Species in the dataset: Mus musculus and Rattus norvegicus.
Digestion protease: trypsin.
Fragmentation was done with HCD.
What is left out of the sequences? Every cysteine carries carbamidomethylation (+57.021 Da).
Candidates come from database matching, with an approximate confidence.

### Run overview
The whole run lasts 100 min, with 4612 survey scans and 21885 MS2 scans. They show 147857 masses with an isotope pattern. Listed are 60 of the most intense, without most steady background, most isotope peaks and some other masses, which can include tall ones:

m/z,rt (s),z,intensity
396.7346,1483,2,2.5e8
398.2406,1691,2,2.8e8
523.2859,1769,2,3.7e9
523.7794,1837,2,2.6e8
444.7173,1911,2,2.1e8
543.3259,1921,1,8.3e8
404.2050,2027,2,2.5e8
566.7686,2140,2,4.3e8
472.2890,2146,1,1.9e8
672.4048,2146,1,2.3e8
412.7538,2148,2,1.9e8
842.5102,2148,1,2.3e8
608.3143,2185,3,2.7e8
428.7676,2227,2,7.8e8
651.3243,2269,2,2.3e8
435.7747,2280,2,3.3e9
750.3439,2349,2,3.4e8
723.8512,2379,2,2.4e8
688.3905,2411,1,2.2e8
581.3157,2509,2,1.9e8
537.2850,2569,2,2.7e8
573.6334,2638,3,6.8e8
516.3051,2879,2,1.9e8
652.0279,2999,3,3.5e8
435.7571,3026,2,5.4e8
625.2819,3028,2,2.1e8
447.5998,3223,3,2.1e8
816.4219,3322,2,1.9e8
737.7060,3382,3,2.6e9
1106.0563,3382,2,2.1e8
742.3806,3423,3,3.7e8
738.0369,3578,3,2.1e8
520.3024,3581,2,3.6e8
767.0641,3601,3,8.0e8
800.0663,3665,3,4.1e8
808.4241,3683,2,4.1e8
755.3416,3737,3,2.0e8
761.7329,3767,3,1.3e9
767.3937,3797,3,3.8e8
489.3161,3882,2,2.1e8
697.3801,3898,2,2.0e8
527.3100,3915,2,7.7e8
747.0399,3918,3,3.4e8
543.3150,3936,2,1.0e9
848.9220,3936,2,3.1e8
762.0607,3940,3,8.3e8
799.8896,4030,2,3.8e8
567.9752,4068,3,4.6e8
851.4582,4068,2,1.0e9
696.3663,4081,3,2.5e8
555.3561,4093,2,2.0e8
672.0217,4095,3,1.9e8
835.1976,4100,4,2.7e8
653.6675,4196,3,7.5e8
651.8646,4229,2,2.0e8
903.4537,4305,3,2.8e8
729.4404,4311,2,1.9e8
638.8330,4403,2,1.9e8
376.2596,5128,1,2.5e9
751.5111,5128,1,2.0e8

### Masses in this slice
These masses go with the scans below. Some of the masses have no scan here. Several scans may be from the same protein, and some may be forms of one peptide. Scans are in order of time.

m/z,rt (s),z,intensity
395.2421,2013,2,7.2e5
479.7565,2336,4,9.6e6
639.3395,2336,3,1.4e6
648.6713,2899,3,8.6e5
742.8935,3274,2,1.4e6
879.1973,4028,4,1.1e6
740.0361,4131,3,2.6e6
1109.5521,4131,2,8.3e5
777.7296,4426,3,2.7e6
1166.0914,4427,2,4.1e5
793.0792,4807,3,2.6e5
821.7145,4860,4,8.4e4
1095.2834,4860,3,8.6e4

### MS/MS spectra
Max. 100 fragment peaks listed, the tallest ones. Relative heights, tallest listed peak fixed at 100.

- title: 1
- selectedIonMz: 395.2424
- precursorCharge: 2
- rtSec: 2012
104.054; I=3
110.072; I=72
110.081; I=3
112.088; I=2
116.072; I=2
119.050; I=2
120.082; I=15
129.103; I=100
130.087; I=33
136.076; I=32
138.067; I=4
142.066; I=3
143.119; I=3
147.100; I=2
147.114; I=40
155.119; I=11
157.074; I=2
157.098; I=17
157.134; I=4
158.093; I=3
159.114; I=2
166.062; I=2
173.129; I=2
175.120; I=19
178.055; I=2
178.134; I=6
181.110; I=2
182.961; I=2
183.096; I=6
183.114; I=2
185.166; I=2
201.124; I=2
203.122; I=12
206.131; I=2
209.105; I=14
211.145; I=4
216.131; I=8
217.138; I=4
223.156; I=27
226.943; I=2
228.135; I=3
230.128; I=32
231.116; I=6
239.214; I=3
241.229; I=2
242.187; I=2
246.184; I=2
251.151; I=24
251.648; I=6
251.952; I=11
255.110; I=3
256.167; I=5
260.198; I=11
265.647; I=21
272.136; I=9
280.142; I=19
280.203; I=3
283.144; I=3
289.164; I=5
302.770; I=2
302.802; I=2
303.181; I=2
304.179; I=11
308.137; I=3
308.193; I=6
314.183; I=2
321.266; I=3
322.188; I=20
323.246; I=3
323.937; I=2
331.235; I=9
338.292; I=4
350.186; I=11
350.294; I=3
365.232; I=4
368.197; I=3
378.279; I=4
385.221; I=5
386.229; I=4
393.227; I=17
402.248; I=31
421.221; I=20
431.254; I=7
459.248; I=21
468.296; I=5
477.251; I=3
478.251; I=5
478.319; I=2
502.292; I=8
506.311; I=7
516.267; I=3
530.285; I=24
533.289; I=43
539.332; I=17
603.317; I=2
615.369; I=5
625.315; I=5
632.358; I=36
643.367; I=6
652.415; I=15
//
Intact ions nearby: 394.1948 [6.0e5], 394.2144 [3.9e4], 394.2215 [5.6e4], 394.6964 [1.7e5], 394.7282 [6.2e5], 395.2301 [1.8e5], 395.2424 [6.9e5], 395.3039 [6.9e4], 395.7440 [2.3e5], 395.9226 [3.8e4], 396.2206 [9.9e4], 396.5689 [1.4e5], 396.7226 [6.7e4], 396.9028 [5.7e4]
Ranking:
* HLAHALK, probability 99%
Labelled peaks: 147.114 (y1); 260.198 (y2); 331.235 (y3); 468.296 (y4); 539.332 (y5); 652.415 (y6); 251.151 (b2); 322.188 (b3); 459.248 (b4); 230.128 (b4^2+); 530.285 (b5); 265.647 (b5^2+); 643.367 (b6); 129.103 (y1-H2O); 130.087 (y1-NH3); 242.187 (y2-H2O); 304.179 (b3-H2O); 223.156 (a2); 431.254 (a4); 502.292 (a5); 280.142 (AHA internal); 393.227 (LAHA internal); 110.072 (immonium H)

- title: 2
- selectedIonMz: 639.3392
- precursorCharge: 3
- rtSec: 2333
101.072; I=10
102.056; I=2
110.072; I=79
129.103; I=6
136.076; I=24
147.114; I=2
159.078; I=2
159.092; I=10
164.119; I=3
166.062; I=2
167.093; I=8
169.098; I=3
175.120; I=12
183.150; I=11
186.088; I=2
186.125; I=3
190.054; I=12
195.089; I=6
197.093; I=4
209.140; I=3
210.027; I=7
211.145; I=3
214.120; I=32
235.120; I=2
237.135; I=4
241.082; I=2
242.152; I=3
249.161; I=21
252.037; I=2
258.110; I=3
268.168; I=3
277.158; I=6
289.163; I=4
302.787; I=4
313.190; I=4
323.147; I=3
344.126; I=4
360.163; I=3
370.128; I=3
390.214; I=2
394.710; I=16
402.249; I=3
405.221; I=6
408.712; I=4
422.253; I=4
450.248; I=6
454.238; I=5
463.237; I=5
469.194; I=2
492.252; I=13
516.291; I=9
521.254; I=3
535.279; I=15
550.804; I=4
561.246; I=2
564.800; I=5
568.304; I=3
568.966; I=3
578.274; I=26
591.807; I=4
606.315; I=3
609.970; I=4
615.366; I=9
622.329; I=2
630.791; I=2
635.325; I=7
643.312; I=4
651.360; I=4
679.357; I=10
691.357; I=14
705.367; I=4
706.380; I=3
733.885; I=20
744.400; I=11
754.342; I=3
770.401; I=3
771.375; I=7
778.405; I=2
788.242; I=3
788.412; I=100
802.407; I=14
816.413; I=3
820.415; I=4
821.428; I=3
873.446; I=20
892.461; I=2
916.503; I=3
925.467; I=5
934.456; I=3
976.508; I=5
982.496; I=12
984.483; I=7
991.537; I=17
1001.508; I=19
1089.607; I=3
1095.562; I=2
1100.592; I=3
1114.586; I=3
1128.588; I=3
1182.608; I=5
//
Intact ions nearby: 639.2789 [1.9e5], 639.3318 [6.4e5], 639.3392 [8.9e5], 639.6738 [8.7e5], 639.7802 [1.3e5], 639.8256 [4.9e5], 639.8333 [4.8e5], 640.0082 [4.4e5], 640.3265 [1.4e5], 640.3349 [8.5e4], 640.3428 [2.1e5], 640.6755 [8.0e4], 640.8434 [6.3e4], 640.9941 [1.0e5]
Ranking:
* VNVHGGAVSLGHPIGMSGAR, probability 99%
Labelled peaks: 175.120 (y1); 390.214 (y4); 521.254 (y5); 578.274 (y6); 691.357 (y7); 788.412 (y8); 394.710 (y8^2+); 925.467 (y9); 463.237 (y9^2+); 982.496 (y10); 1095.562 (y11); 1182.608 (y12); 591.807 (y12^2+); 705.367 (y15^2+); 733.885 (y16^2+); 802.407 (y17^2+); 535.279 (y17^3+); 568.304 (y18^3+); 606.315 (y19^3+); 214.120 (b2); 313.190 (b3); 450.248 (b4); 635.325 (b7); 821.428 (b9); 991.537 (b11); 1128.588 (b12); 564.800 (b12^2+); 561.246 (y6-NH3); 770.401 (y8-H2O); 771.375 (y8-NH3); 454.238 (y9-H2O^2+); 197.093 (b2-NH3); 916.503 (b10-H2O); 186.125 (a2); 422.253 (a4); 1100.592 (a12); 167.093 (HG-CO internal); 183.150 (PI-CO internal); 186.088 (GGA internal); 195.089 (HG internal); 209.140 (VH-CO internal); 211.145 (PI internal); 235.120 (HP internal); 237.135 (VH internal); 268.168 (PIG internal); 323.147 (HGGA internal); 110.072 (immonium H)

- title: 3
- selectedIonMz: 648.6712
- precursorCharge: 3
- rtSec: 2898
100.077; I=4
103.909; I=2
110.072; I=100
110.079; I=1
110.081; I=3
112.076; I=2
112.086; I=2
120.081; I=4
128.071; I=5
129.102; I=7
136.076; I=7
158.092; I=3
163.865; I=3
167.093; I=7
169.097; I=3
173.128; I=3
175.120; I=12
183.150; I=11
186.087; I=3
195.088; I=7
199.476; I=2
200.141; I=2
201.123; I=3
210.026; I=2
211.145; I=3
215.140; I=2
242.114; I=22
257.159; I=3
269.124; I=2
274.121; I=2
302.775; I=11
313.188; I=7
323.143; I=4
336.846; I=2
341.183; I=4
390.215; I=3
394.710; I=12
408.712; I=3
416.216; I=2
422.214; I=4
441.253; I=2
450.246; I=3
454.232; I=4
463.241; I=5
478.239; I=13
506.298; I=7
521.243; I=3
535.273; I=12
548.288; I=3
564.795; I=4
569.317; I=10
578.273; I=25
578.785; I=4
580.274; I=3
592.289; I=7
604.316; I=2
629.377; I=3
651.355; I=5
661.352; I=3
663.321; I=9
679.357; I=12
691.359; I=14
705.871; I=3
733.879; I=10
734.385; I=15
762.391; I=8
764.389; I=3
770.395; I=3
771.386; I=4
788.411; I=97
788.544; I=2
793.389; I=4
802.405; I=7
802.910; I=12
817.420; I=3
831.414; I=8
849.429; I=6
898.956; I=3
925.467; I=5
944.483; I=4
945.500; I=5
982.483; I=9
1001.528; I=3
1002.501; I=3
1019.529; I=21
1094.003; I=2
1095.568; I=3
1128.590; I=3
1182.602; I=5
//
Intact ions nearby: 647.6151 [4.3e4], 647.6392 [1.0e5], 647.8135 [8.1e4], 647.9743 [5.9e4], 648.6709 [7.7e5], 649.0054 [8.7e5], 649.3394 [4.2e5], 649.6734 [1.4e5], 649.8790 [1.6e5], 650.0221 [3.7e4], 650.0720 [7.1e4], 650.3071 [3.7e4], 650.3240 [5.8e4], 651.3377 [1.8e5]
Against scan 2, the neutral mass is about 28.00 Da heavier. Recurring here: that scan's y8^2+, y9, y9^2+, y10, y11, y12, y16^2+ and y17^2+. Shifted by that mass: that scan's b2 to 242.114, b3 to 341.183, b4 to 478.239, b7 to 663.321, b9 to 849.429.
Ranking:
* [Formyl]-VNVHGGAVSLGHPIGMSGAR, probability 90%
Labelled peaks: 175.120 (y1); 390.215 (y4); 521.243 (y5); 578.273 (y6); 691.359 (y7); 788.411 (y8); 394.710 (y8^2+); 925.467 (y9); 463.241 (y9^2+); 982.483 (y10); 1095.568 (y11); 548.288 (y11^2+); 1182.602 (y12); 733.879 (y16^2+); 802.405 (y17^2+); 128.071 (b1); 242.114 (b2); 341.183 (b3); 478.239 (b4); 535.273 (b5); 592.289 (b6); 663.321 (b7); 762.391 (b8); 849.429 (b9); 1019.529 (b11); 158.092 (y1-NH3); 770.395 (y8-H2O); 771.386 (y8-NH3); 454.232 (y9-H2O^2+); 793.389 (y17-H2O^2+); 831.414 (b9-H2O); 416.216 (b9-H2O^2+); 944.483 (b10-H2O); 1001.528 (b11-H2O); 1002.501 (b11-NH3); 100.077 (a1); 313.188 (a3); 450.246 (a4); 167.093 (HG-CO internal); 173.128 (SL-CO internal); 183.150 (PI-CO internal); 186.087 (GGA internal); 195.088 (HG internal); 201.123 (SL internal); 211.145 (PI internal); 110.072 (immonium H); 112.086 (immonium R-NH3); 734.385 (y16^2+ isotope); 802.910 (y17^2+ isotope)

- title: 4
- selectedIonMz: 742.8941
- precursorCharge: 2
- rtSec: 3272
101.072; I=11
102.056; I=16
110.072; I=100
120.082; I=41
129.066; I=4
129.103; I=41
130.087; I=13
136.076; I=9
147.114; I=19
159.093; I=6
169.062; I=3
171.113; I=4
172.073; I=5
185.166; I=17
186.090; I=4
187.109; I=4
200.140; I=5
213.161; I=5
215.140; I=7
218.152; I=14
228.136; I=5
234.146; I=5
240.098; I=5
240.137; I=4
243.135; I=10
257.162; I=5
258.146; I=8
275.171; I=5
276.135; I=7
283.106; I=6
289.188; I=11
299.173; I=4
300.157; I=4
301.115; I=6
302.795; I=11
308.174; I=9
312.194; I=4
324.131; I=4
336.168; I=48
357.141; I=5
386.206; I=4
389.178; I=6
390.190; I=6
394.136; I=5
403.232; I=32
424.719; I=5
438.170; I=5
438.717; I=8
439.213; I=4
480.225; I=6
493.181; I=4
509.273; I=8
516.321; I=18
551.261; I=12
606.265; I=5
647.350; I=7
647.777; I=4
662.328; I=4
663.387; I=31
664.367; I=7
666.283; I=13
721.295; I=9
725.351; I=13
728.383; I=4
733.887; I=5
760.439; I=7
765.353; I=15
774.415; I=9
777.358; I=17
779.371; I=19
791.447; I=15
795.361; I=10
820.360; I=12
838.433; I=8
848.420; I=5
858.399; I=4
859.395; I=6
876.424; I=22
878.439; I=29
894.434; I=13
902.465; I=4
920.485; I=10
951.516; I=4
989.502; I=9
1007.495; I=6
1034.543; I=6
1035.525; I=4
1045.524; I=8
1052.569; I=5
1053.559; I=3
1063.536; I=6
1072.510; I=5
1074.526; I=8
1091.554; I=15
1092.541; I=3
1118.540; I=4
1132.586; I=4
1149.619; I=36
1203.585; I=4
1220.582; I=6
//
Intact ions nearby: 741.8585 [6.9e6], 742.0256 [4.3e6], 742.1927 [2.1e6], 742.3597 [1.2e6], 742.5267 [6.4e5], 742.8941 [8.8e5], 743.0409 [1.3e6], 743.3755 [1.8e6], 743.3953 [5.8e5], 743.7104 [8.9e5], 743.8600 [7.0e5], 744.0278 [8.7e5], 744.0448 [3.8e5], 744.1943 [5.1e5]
Ranking:
* [Formyl]-GIHPTIISESFQK, probability 70%
* something else, probability 30%
Labelled peaks: 147.114 (y1); 275.171 (y2); 509.273 (y4); 725.351 (y6); 838.433 (y7); 951.516 (y8); 1052.569 (y9); 1149.619 (y10); 336.168 (b3); 647.350 (b6); 760.439 (b7); 1063.536 (b10); 129.103 (y1-H2O); 130.087 (y1-NH3); 257.162 (y2-H2O); 258.146 (y2-NH3); 1034.543 (y9-H2O); 1132.586 (y10-NH3); 1045.524 (b10-H2O); 171.113 (a2); 308.174 (a3); 733.887 (prec-H2O^2+); 312.194 (PTI internal); 101.072 (immonium Q); 102.056 (immonium E); 110.072 (immonium H); 120.082 (immonium F)

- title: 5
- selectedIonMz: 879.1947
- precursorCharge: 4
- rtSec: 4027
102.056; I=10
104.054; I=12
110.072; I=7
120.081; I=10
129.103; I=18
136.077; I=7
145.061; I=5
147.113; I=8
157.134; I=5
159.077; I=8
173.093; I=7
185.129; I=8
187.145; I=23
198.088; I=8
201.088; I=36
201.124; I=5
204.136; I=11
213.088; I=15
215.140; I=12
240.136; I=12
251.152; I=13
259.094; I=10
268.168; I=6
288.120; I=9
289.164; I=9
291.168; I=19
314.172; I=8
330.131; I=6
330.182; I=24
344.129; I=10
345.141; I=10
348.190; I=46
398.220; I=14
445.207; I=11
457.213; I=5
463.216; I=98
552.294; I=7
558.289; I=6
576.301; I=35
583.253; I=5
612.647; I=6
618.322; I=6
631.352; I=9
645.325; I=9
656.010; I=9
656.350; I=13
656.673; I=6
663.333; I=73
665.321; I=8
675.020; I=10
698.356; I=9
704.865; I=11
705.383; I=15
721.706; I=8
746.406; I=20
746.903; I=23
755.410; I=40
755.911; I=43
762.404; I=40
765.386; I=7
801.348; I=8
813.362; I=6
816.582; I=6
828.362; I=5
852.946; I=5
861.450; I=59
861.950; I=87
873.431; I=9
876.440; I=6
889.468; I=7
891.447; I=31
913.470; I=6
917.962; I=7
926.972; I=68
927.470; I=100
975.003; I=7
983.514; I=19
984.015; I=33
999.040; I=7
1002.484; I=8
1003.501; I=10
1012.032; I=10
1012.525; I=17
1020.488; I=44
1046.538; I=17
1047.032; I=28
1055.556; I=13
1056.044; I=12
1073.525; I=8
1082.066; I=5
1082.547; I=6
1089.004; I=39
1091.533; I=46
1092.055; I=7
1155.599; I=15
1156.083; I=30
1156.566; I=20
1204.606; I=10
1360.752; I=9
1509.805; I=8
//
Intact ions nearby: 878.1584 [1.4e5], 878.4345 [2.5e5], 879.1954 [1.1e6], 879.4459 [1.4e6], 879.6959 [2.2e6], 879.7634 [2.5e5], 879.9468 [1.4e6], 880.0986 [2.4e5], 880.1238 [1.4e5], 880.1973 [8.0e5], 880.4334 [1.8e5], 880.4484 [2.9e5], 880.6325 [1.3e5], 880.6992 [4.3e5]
Ranking:
* TIGTKPVAHIDQFTPDMLGSAELAEEVSLN[Deamidated]GSGK, probability 99%
Labelled peaks: 147.113 (y1); 204.136 (y2); 291.168 (y3); 348.190 (y4); 463.216 (y5); 576.301 (y6); 663.333 (y7); 762.404 (y8); 891.447 (y9); 1020.488 (y10); 1091.533 (y11); 1204.606 (y12); 215.140 (b2); 631.352 (b12^2+); 1509.805 (b14); 755.410 (b14^2+); 861.450 (b16^2+); 926.972 (b17^2+); 618.322 (b17^3+); 983.514 (b18^2+); 656.010 (b18^3+); 1012.032 (b19^2+); 675.020 (b19^3+); 129.103 (y1-H2O); 330.182 (y4-H2O); 445.207 (y5-H2O); 558.289 (y6-H2O); 645.325 (y7-H2O); 873.431 (y9-H2O); 1002.484 (y10-H2O); 1073.525 (y11-H2O); 746.406 (b14-H2O^2+); 746.903 (b14-NH3^2+); 852.946 (b16-NH3^2+); 917.962 (b17-H2O^2+); 975.003 (b18-NH3^2+); 1003.501 (b19-NH3^2+); 1046.538 (b20-H2O^2+); 1047.032 (b20-NH3^2+); 1082.547 (b21-NH3^2+); 187.145 (a2); 145.061 (GS internal); 157.134 (LA-CO internal); 159.077 (GT internal); 173.093 (AE-CO internal); 185.129 (LA internal); 201.088 (AE internal); 201.124 (SL internal); 213.088 (PD internal); 251.152 (HI internal); 259.094 (EE internal); 268.168 (PVA internal); 288.120 (SAE internal); 314.172 (AEL internal); 330.131 (AEE internal); 344.129 (PDM internal); 345.141 (GSAE internal); 457.213 (PDML internal); 102.056 (immonium E); 104.054 (immonium M); 110.072 (immonium H); 120.081 (immonium F); 656.350 (b18^3+ isotope); 755.911 (b14^2+ isotope); 861.950 (b16^2+ isotope); 927.470 (b17^2+ isotope); 984.015 (b18^2+ isotope); 1012.525 (b19^2+ isotope)

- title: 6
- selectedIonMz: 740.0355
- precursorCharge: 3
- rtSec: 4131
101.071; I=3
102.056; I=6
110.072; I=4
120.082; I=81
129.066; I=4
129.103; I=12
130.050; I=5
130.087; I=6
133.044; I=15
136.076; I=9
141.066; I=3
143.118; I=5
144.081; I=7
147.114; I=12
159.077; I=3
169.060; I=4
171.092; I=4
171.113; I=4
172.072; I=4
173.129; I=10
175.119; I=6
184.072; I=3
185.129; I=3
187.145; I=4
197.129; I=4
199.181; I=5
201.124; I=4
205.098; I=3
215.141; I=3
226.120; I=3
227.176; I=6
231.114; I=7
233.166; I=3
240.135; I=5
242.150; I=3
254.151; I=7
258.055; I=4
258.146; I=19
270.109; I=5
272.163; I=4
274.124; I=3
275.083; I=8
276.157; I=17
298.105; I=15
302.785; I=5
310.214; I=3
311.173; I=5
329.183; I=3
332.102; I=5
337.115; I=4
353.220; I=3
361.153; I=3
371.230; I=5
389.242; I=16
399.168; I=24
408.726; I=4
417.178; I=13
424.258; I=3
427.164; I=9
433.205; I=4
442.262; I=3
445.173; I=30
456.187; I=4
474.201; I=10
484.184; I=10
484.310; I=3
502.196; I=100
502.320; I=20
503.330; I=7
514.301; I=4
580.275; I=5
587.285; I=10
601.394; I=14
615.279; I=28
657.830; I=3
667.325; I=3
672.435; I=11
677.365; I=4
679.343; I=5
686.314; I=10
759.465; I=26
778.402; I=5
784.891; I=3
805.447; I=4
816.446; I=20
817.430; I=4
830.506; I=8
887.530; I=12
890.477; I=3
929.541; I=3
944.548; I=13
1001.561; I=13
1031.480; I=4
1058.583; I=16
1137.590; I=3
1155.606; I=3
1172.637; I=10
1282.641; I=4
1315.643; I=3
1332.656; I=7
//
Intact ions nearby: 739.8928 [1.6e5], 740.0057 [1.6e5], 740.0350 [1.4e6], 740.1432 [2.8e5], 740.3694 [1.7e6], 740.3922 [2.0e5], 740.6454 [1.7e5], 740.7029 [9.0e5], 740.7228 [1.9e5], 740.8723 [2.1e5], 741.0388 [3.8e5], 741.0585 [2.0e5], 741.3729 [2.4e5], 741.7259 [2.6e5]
Ranking:
* [Gln->pyro-Glu]-QGEFGLASICNGGGGASAVLIEK, probability 99%
Labelled peaks: 147.114 (y1); 276.157 (y2); 389.242 (y3); 502.320 (y4); 601.394 (y5); 672.435 (y6); 759.465 (y7); 830.506 (y8); 887.530 (y9); 944.548 (y10); 1001.561 (y11); 1058.583 (y12); 1172.637 (y13); 1332.656 (y14); 169.060 (b2); 298.105 (b3); 445.173 (b4); 502.196 (b5); 615.279 (b6); 686.314 (b7); 129.103 (y1-H2O); 130.087 (y1-NH3); 258.146 (y2-H2O); 371.230 (y3-H2O); 484.310 (y4-H2O); 1155.606 (y13-NH3); 1315.643 (y14-NH3); 657.830 (y14-H2O^2+); 427.164 (b4-H2O); 484.184 (b5-H2O); 141.066 (a2); 270.109 (a3); 417.178 (a4); 474.201 (a5); 587.285 (a6); 129.066 (GA internal); 143.118 (GL-CO internal); 159.077 (AS internal); 171.113 (GL internal); 172.072 (NG internal); 173.129 (SI-CO internal); 185.129 (LA internal); 199.181 (LI-CO internal); 201.124 (SI internal); 205.098 (FG internal); 227.176 (LI internal); 242.150 (GLA internal); 254.151 (LAS-H2O internal); 272.163 (LAS internal); 274.124 (IC internal); 275.083 (CN internal); 329.183 (GLAS internal); 332.102 (CNG internal); 361.153 (SIC internal); 101.071 (immonium Q); 102.056 (immonium E); 120.082 (immonium F); 133.044 (immonium C(cam))

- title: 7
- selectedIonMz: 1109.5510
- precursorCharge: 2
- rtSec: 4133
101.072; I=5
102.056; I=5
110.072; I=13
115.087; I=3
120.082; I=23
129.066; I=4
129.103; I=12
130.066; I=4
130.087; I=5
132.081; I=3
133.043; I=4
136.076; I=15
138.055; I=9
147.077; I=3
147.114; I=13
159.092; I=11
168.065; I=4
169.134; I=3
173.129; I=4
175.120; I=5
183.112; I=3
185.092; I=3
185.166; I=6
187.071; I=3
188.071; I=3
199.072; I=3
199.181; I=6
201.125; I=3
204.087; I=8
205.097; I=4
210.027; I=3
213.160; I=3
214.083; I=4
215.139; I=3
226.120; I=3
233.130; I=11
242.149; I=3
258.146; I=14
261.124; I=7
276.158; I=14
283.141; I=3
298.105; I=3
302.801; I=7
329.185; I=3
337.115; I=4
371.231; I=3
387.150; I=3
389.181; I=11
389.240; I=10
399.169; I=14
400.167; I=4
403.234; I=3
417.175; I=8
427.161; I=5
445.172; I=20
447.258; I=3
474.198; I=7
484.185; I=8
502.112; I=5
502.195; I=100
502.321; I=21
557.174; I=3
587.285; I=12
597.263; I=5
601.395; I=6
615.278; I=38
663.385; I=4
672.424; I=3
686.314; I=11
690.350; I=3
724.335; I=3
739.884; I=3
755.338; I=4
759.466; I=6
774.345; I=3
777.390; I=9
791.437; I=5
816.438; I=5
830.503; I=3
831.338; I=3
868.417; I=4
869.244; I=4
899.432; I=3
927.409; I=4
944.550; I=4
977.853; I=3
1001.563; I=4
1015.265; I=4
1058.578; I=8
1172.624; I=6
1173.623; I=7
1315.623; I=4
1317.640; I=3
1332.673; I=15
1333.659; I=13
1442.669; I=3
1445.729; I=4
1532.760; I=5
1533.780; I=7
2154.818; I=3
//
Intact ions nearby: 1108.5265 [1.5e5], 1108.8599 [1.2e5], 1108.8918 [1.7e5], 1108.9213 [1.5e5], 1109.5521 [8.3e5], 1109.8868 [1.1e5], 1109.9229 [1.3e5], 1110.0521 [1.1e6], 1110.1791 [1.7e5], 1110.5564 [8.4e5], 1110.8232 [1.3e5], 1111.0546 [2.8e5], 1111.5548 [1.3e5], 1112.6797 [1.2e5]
Same neutral mass as scan 6, in a different charge state and at about the same time. Recurring here: that scan's y6, y7, y8, y10, y11, y12, y13 and y14.
Ranking:
* [Gln->pyro-Glu]-QGEFGLASICNGGGGASAVLIEK, probability 99%
Labelled peaks: 147.114 (y1); 276.158 (y2); 389.240 (y3); 502.321 (y4); 601.395 (y5); 672.424 (y6); 759.466 (y7); 830.503 (y8); 944.550 (y10); 1001.563 (y11); 1058.578 (y12); 1172.624 (y13); 1332.673 (y14); 1445.729 (y15); 1532.760 (y16); 298.105 (b3); 445.172 (b4); 502.195 (b5); 615.278 (b6); 686.314 (b7); 129.103 (y1-H2O); 130.087 (y1-NH3); 258.146 (y2-H2O); 371.231 (y3-H2O); 1315.623 (y14-NH3); 427.161 (b4-H2O); 484.185 (b5-H2O); 597.263 (b6-H2O); 755.338 (b8-H2O); 868.417 (b9-H2O); 417.175 (a4); 474.198 (a5); 587.285 (a6); 129.066 (GA internal); 173.129 (SI-CO internal); 183.112 (SI-H2O internal); 185.166 (VL-CO internal); 187.071 (GE internal); 201.125 (SI internal); 205.097 (FG internal); 213.160 (VL internal); 242.149 (GLA internal); 329.185 (GLAS internal); 101.072 (immonium Q); 102.056 (immonium E); 120.082 (immonium F); 133.043 (immonium C(cam)); 1173.623 (y13 isotope)

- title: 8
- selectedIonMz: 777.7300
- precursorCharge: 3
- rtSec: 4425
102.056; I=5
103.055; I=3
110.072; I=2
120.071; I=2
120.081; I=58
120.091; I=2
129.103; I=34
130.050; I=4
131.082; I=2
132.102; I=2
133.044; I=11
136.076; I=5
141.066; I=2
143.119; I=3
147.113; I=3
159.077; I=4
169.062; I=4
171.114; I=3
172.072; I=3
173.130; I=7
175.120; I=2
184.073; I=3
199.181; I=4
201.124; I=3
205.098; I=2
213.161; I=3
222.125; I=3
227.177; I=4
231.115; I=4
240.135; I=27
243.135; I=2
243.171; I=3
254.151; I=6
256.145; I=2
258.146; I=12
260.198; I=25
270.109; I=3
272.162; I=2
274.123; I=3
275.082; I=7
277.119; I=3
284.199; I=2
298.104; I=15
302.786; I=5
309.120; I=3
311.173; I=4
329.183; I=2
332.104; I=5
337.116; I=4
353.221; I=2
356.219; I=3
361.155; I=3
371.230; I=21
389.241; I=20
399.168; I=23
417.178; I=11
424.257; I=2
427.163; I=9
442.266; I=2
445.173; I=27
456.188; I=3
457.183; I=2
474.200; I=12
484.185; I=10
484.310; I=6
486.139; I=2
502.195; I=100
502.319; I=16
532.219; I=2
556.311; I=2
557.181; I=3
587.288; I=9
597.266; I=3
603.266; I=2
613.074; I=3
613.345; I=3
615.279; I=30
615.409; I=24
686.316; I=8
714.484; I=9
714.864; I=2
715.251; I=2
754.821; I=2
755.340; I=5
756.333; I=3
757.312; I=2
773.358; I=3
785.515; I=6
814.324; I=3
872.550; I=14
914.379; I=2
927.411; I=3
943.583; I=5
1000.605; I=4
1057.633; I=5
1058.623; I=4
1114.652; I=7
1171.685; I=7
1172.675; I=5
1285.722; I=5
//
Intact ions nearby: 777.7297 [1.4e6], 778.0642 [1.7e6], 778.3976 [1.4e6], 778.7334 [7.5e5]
Relative to scan 7, the neutral mass is about 113.08 Da heavier. Shared peaks include scan 7's b3, b4, b5, b6 and b7. Moved by the same mass: that scan's y1 to 260.198 (y2 here), y2 to 389.241 (y3 here), y4 to 615.409 (y5 here), y5 to 714.484 (y6 here), y6 to 785.515 (y7 here).
Ranking:
* [Gln->pyro-Glu]-QGEFGLASICNGGGGASAVLIEKL, probability 99%
Labelled peaks: 132.102 (y1); 260.198 (y2); 389.241 (y3); 615.409 (y5); 714.484 (y6); 785.515 (y7); 872.550 (y8); 943.583 (y9); 1000.605 (y10); 1057.633 (y11); 1114.652 (y12); 1285.722 (y14); 169.062 (b2); 298.104 (b3); 445.173 (b4); 502.195 (b5); 615.279 (b6); 686.316 (b7); 243.171 (y2-NH3); 371.230 (y3-H2O); 484.310 (y4-H2O); 714.864 (y15-NH3^2+); 427.163 (b4-H2O); 484.185 (b5-H2O); 597.266 (b6-H2O); 755.340 (b8-H2O); 141.066 (a2); 270.109 (a3); 417.178 (a4); 474.200 (a5); 587.288 (a6); 131.082 (AS-CO internal); 143.119 (GL-CO internal); 159.077 (AS internal); 171.114 (GL internal); 172.072 (NG internal); 173.130 (SI-CO internal); 199.181 (LI-CO internal); 201.124 (SI internal); 205.098 (FG internal); 213.161 (VL internal); 227.177 (LI internal); 240.135 (EK-H2O internal); 243.135 (IE internal); 254.151 (LAS-H2O internal); 258.146 (EK internal); 272.162 (LAS internal); 274.123 (IC internal); 275.082 (CN internal); 277.119 (EF internal); 284.199 (AVL internal); 329.183 (GLAS internal); 332.104 (CNG internal); 356.219 (LIE internal); 361.155 (SIC internal); 102.056 (immonium E); 120.081 (immonium F); 133.044 (immonium C(cam))

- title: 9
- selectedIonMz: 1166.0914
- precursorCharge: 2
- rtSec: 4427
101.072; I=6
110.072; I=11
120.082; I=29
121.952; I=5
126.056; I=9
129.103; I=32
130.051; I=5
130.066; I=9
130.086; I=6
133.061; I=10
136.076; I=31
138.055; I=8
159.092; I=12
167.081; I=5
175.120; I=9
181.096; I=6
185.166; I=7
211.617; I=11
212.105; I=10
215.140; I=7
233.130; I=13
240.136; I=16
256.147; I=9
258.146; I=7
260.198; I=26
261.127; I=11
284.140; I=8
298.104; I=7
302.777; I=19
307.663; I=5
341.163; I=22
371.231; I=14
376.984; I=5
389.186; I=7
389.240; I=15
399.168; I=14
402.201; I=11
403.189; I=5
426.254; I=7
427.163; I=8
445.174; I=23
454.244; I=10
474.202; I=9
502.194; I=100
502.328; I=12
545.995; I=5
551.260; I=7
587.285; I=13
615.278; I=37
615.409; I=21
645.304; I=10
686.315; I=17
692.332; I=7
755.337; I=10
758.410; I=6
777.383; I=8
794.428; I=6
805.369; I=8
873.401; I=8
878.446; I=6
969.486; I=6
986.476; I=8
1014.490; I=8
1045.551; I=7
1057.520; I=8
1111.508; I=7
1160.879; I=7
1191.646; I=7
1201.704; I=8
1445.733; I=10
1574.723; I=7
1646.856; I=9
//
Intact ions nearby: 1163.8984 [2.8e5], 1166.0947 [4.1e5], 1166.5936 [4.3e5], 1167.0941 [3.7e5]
Same neutral mass as scan 8, at another charge and at about the same time. Shared peaks include that scan's b3, b4, b5, b6, b7, y2, y3 and y5.
Ranking:
* [Gln->pyro-Glu]-QGEFGLASICNGGGGASAVLIEKL, probability 90%
Labelled peaks: 260.198 (y2); 389.240 (y3); 502.328 (y4); 615.409 (y5); 1445.733 (y15); 298.104 (b3); 445.174 (b4); 502.194 (b5); 615.278 (b6); 686.315 (b7); 371.231 (y3-H2O); 427.163 (b4-H2O); 755.337 (b8-H2O); 474.202 (a5); 587.285 (a6); 240.136 (SAV-H2O internal); 258.146 (SAV internal); 101.072 (immonium Q); 120.082 (immonium F)

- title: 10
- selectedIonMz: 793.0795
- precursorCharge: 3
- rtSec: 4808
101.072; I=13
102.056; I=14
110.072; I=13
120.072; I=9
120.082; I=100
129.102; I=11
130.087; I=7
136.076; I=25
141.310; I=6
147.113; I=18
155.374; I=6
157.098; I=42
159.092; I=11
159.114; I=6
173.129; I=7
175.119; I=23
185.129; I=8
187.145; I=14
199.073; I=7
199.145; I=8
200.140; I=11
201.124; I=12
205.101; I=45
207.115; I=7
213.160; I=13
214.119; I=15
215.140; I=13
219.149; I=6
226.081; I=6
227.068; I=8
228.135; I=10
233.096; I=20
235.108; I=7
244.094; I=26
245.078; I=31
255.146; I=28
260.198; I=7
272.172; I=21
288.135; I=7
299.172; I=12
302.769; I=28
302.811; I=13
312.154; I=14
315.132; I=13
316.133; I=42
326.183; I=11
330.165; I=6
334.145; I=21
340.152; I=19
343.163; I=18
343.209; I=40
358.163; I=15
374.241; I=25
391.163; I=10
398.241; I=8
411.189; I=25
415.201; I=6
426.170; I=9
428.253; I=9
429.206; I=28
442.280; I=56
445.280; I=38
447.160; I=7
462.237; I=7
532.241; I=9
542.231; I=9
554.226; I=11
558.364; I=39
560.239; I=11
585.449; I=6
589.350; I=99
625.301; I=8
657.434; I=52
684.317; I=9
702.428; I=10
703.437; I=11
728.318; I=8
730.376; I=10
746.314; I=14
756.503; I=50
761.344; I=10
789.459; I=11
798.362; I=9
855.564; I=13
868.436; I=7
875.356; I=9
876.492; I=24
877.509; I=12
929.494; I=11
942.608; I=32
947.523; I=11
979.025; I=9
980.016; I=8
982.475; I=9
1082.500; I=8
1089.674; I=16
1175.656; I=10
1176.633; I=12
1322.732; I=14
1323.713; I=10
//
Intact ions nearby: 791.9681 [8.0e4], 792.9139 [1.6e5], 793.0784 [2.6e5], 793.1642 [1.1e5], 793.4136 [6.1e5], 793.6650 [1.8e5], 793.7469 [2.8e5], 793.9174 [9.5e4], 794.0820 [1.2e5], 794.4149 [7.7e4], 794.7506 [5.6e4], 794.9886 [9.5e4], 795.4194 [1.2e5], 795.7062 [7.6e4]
Ranking:
* EDIAMWEVNEAFSVVVLANIK, probability 99%
Labelled peaks: 147.113 (y1); 260.198 (y2); 374.241 (y3); 445.280 (y4); 558.364 (y5); 657.434 (y6); 756.503 (y7); 855.564 (y8); 942.608 (y9); 1089.674 (y10); 245.078 (b2); 358.163 (b3); 429.206 (b4); 560.239 (b5); 746.314 (b6); 875.356 (b7); 129.102 (y1-H2O); 130.087 (y1-NH3); 428.253 (y4-NH3); 227.068 (b2-H2O); 340.152 (b3-H2O); 411.189 (b4-H2O); 542.231 (b5-H2O); 728.318 (b6-H2O); 102.056 (a1); 330.165 (a3); 299.172 (LAN internal); 315.132 (NEA internal); 343.163 (EVN internal); 398.241 (VLAN internal); 415.201 (WEV internal); 120.082 (immonium F); 159.092 (immonium W)

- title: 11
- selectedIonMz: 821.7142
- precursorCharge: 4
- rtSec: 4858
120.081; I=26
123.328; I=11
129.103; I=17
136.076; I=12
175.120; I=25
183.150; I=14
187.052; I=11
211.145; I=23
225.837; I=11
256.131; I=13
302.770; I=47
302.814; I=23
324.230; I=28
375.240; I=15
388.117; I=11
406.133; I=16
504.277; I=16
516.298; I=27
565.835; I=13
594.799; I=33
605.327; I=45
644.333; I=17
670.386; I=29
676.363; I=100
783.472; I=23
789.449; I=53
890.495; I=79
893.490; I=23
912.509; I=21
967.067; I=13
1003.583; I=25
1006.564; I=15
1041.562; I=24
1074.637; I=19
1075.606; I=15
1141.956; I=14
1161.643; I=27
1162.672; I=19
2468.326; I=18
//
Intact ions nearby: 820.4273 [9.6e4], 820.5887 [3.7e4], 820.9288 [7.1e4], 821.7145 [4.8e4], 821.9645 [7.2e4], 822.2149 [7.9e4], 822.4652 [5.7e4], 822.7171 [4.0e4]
Ranking:
* KGGISNILEEM[Oxidation]VVQPLLVSVSALTLATETVR, probability 99%
Labelled peaks: 175.120 (y1); 375.240 (y3); 504.277 (y4); 605.327 (y5); 676.363 (y6); 789.449 (y7); 890.495 (y8); 1003.583 (y9); 1161.643 (y11); 670.386 (b7); 783.472 (b8); 912.509 (b9); 1041.562 (b10); 594.799 (b11^2+); 644.333 (b12^2+); 183.150 (PL-CO internal); 211.145 (PL internal); 324.230 (PLL internal)

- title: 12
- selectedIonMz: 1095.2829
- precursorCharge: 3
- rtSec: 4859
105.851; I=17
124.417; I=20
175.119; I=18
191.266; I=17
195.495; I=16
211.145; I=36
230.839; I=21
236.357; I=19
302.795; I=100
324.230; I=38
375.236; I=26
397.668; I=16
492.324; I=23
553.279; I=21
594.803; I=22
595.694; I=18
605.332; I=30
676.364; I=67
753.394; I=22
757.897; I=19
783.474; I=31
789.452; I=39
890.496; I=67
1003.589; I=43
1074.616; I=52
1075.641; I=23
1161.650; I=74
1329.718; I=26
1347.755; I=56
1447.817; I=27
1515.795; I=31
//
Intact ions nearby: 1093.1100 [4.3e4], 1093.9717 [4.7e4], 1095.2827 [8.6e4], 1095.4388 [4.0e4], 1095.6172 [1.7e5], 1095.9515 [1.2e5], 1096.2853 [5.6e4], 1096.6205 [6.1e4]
Same neutral mass as scan 11, at another charge and at about the same time. Recurring here: scan 11's y1, y3, y5, y6, y7, y8, y9 and y11.
Ranking:
* KGGISNILEEM[Oxidation]VVQPLLVSVSALTLATETVR, probability 90%
Labelled peaks: 175.119 (y1); 375.236 (y3); 605.332 (y5); 676.364 (y6); 789.452 (y7); 890.496 (y8); 1003.589 (y9); 1074.616 (y10); 1161.650 (y11); 1347.755 (y13); 783.474 (b8); 594.803 (b11^2+); 757.897 (b14^2+); 211.145 (PL internal); 324.230 (PLL internal)

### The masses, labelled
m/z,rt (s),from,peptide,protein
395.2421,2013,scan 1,HLAHALK,Acat1
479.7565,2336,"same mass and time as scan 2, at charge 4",VNVHGGAVSLGHPIGMSGAR,Acat1
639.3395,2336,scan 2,VNVHGGAVSLGHPIGMSGAR,Acat1
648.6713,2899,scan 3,[Formyl]-VNVHGGAVSLGHPIGMSGAR,Acat1
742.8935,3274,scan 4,[Formyl]-GIHPTIISESFQK (uncertain),"Cct4, if the peptide is right"
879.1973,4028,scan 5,TIGTKPVAHIDQFTPDMLGSAELAEEVSLN[Deamidated]GSGK,Cct4
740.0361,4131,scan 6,[Gln->pyro-Glu]-QGEFGLASICNGGGGASAVLIEK,Acat1
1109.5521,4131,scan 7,[Gln->pyro-Glu]-QGEFGLASICNGGGGASAVLIEK,Acat1
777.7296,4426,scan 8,[Gln->pyro-Glu]-QGEFGLASICNGGGGASAVLIEKL,Acat1
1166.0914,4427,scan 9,[Gln->pyro-Glu]-QGEFGLASICNGGGGASAVLIEKL,Acat1
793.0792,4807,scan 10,EDIAMWEVNEAFSVVVLANIK,Acat1
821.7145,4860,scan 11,KGGISNILEEM[Oxidation]VVQPLLVSVSALTLATETVR,Cct4
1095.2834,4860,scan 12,KGGISNILEEM[Oxidation]VVQPLLVSVSALTLATETVR,Cct4

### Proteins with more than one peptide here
- Scans 1, 2, 3, 6, 7, 8, 9 and 10: 5 peptides of Acetyl-CoA acetyltransferase, mitochondrial (Acat1, P17764, Rattus norvegicus). These scans cover residues 342-362, 371-390 and 394-424 of its 424 residues.
- Scans 5, 11 and 12: 2 peptides of T-complex protein 1 subunit delta (Cct4, Q7TPB1, Rattus norvegicus). These scans cover residues 339-372 and 497-527 of its 539 residues. Scan 4 may belong here too.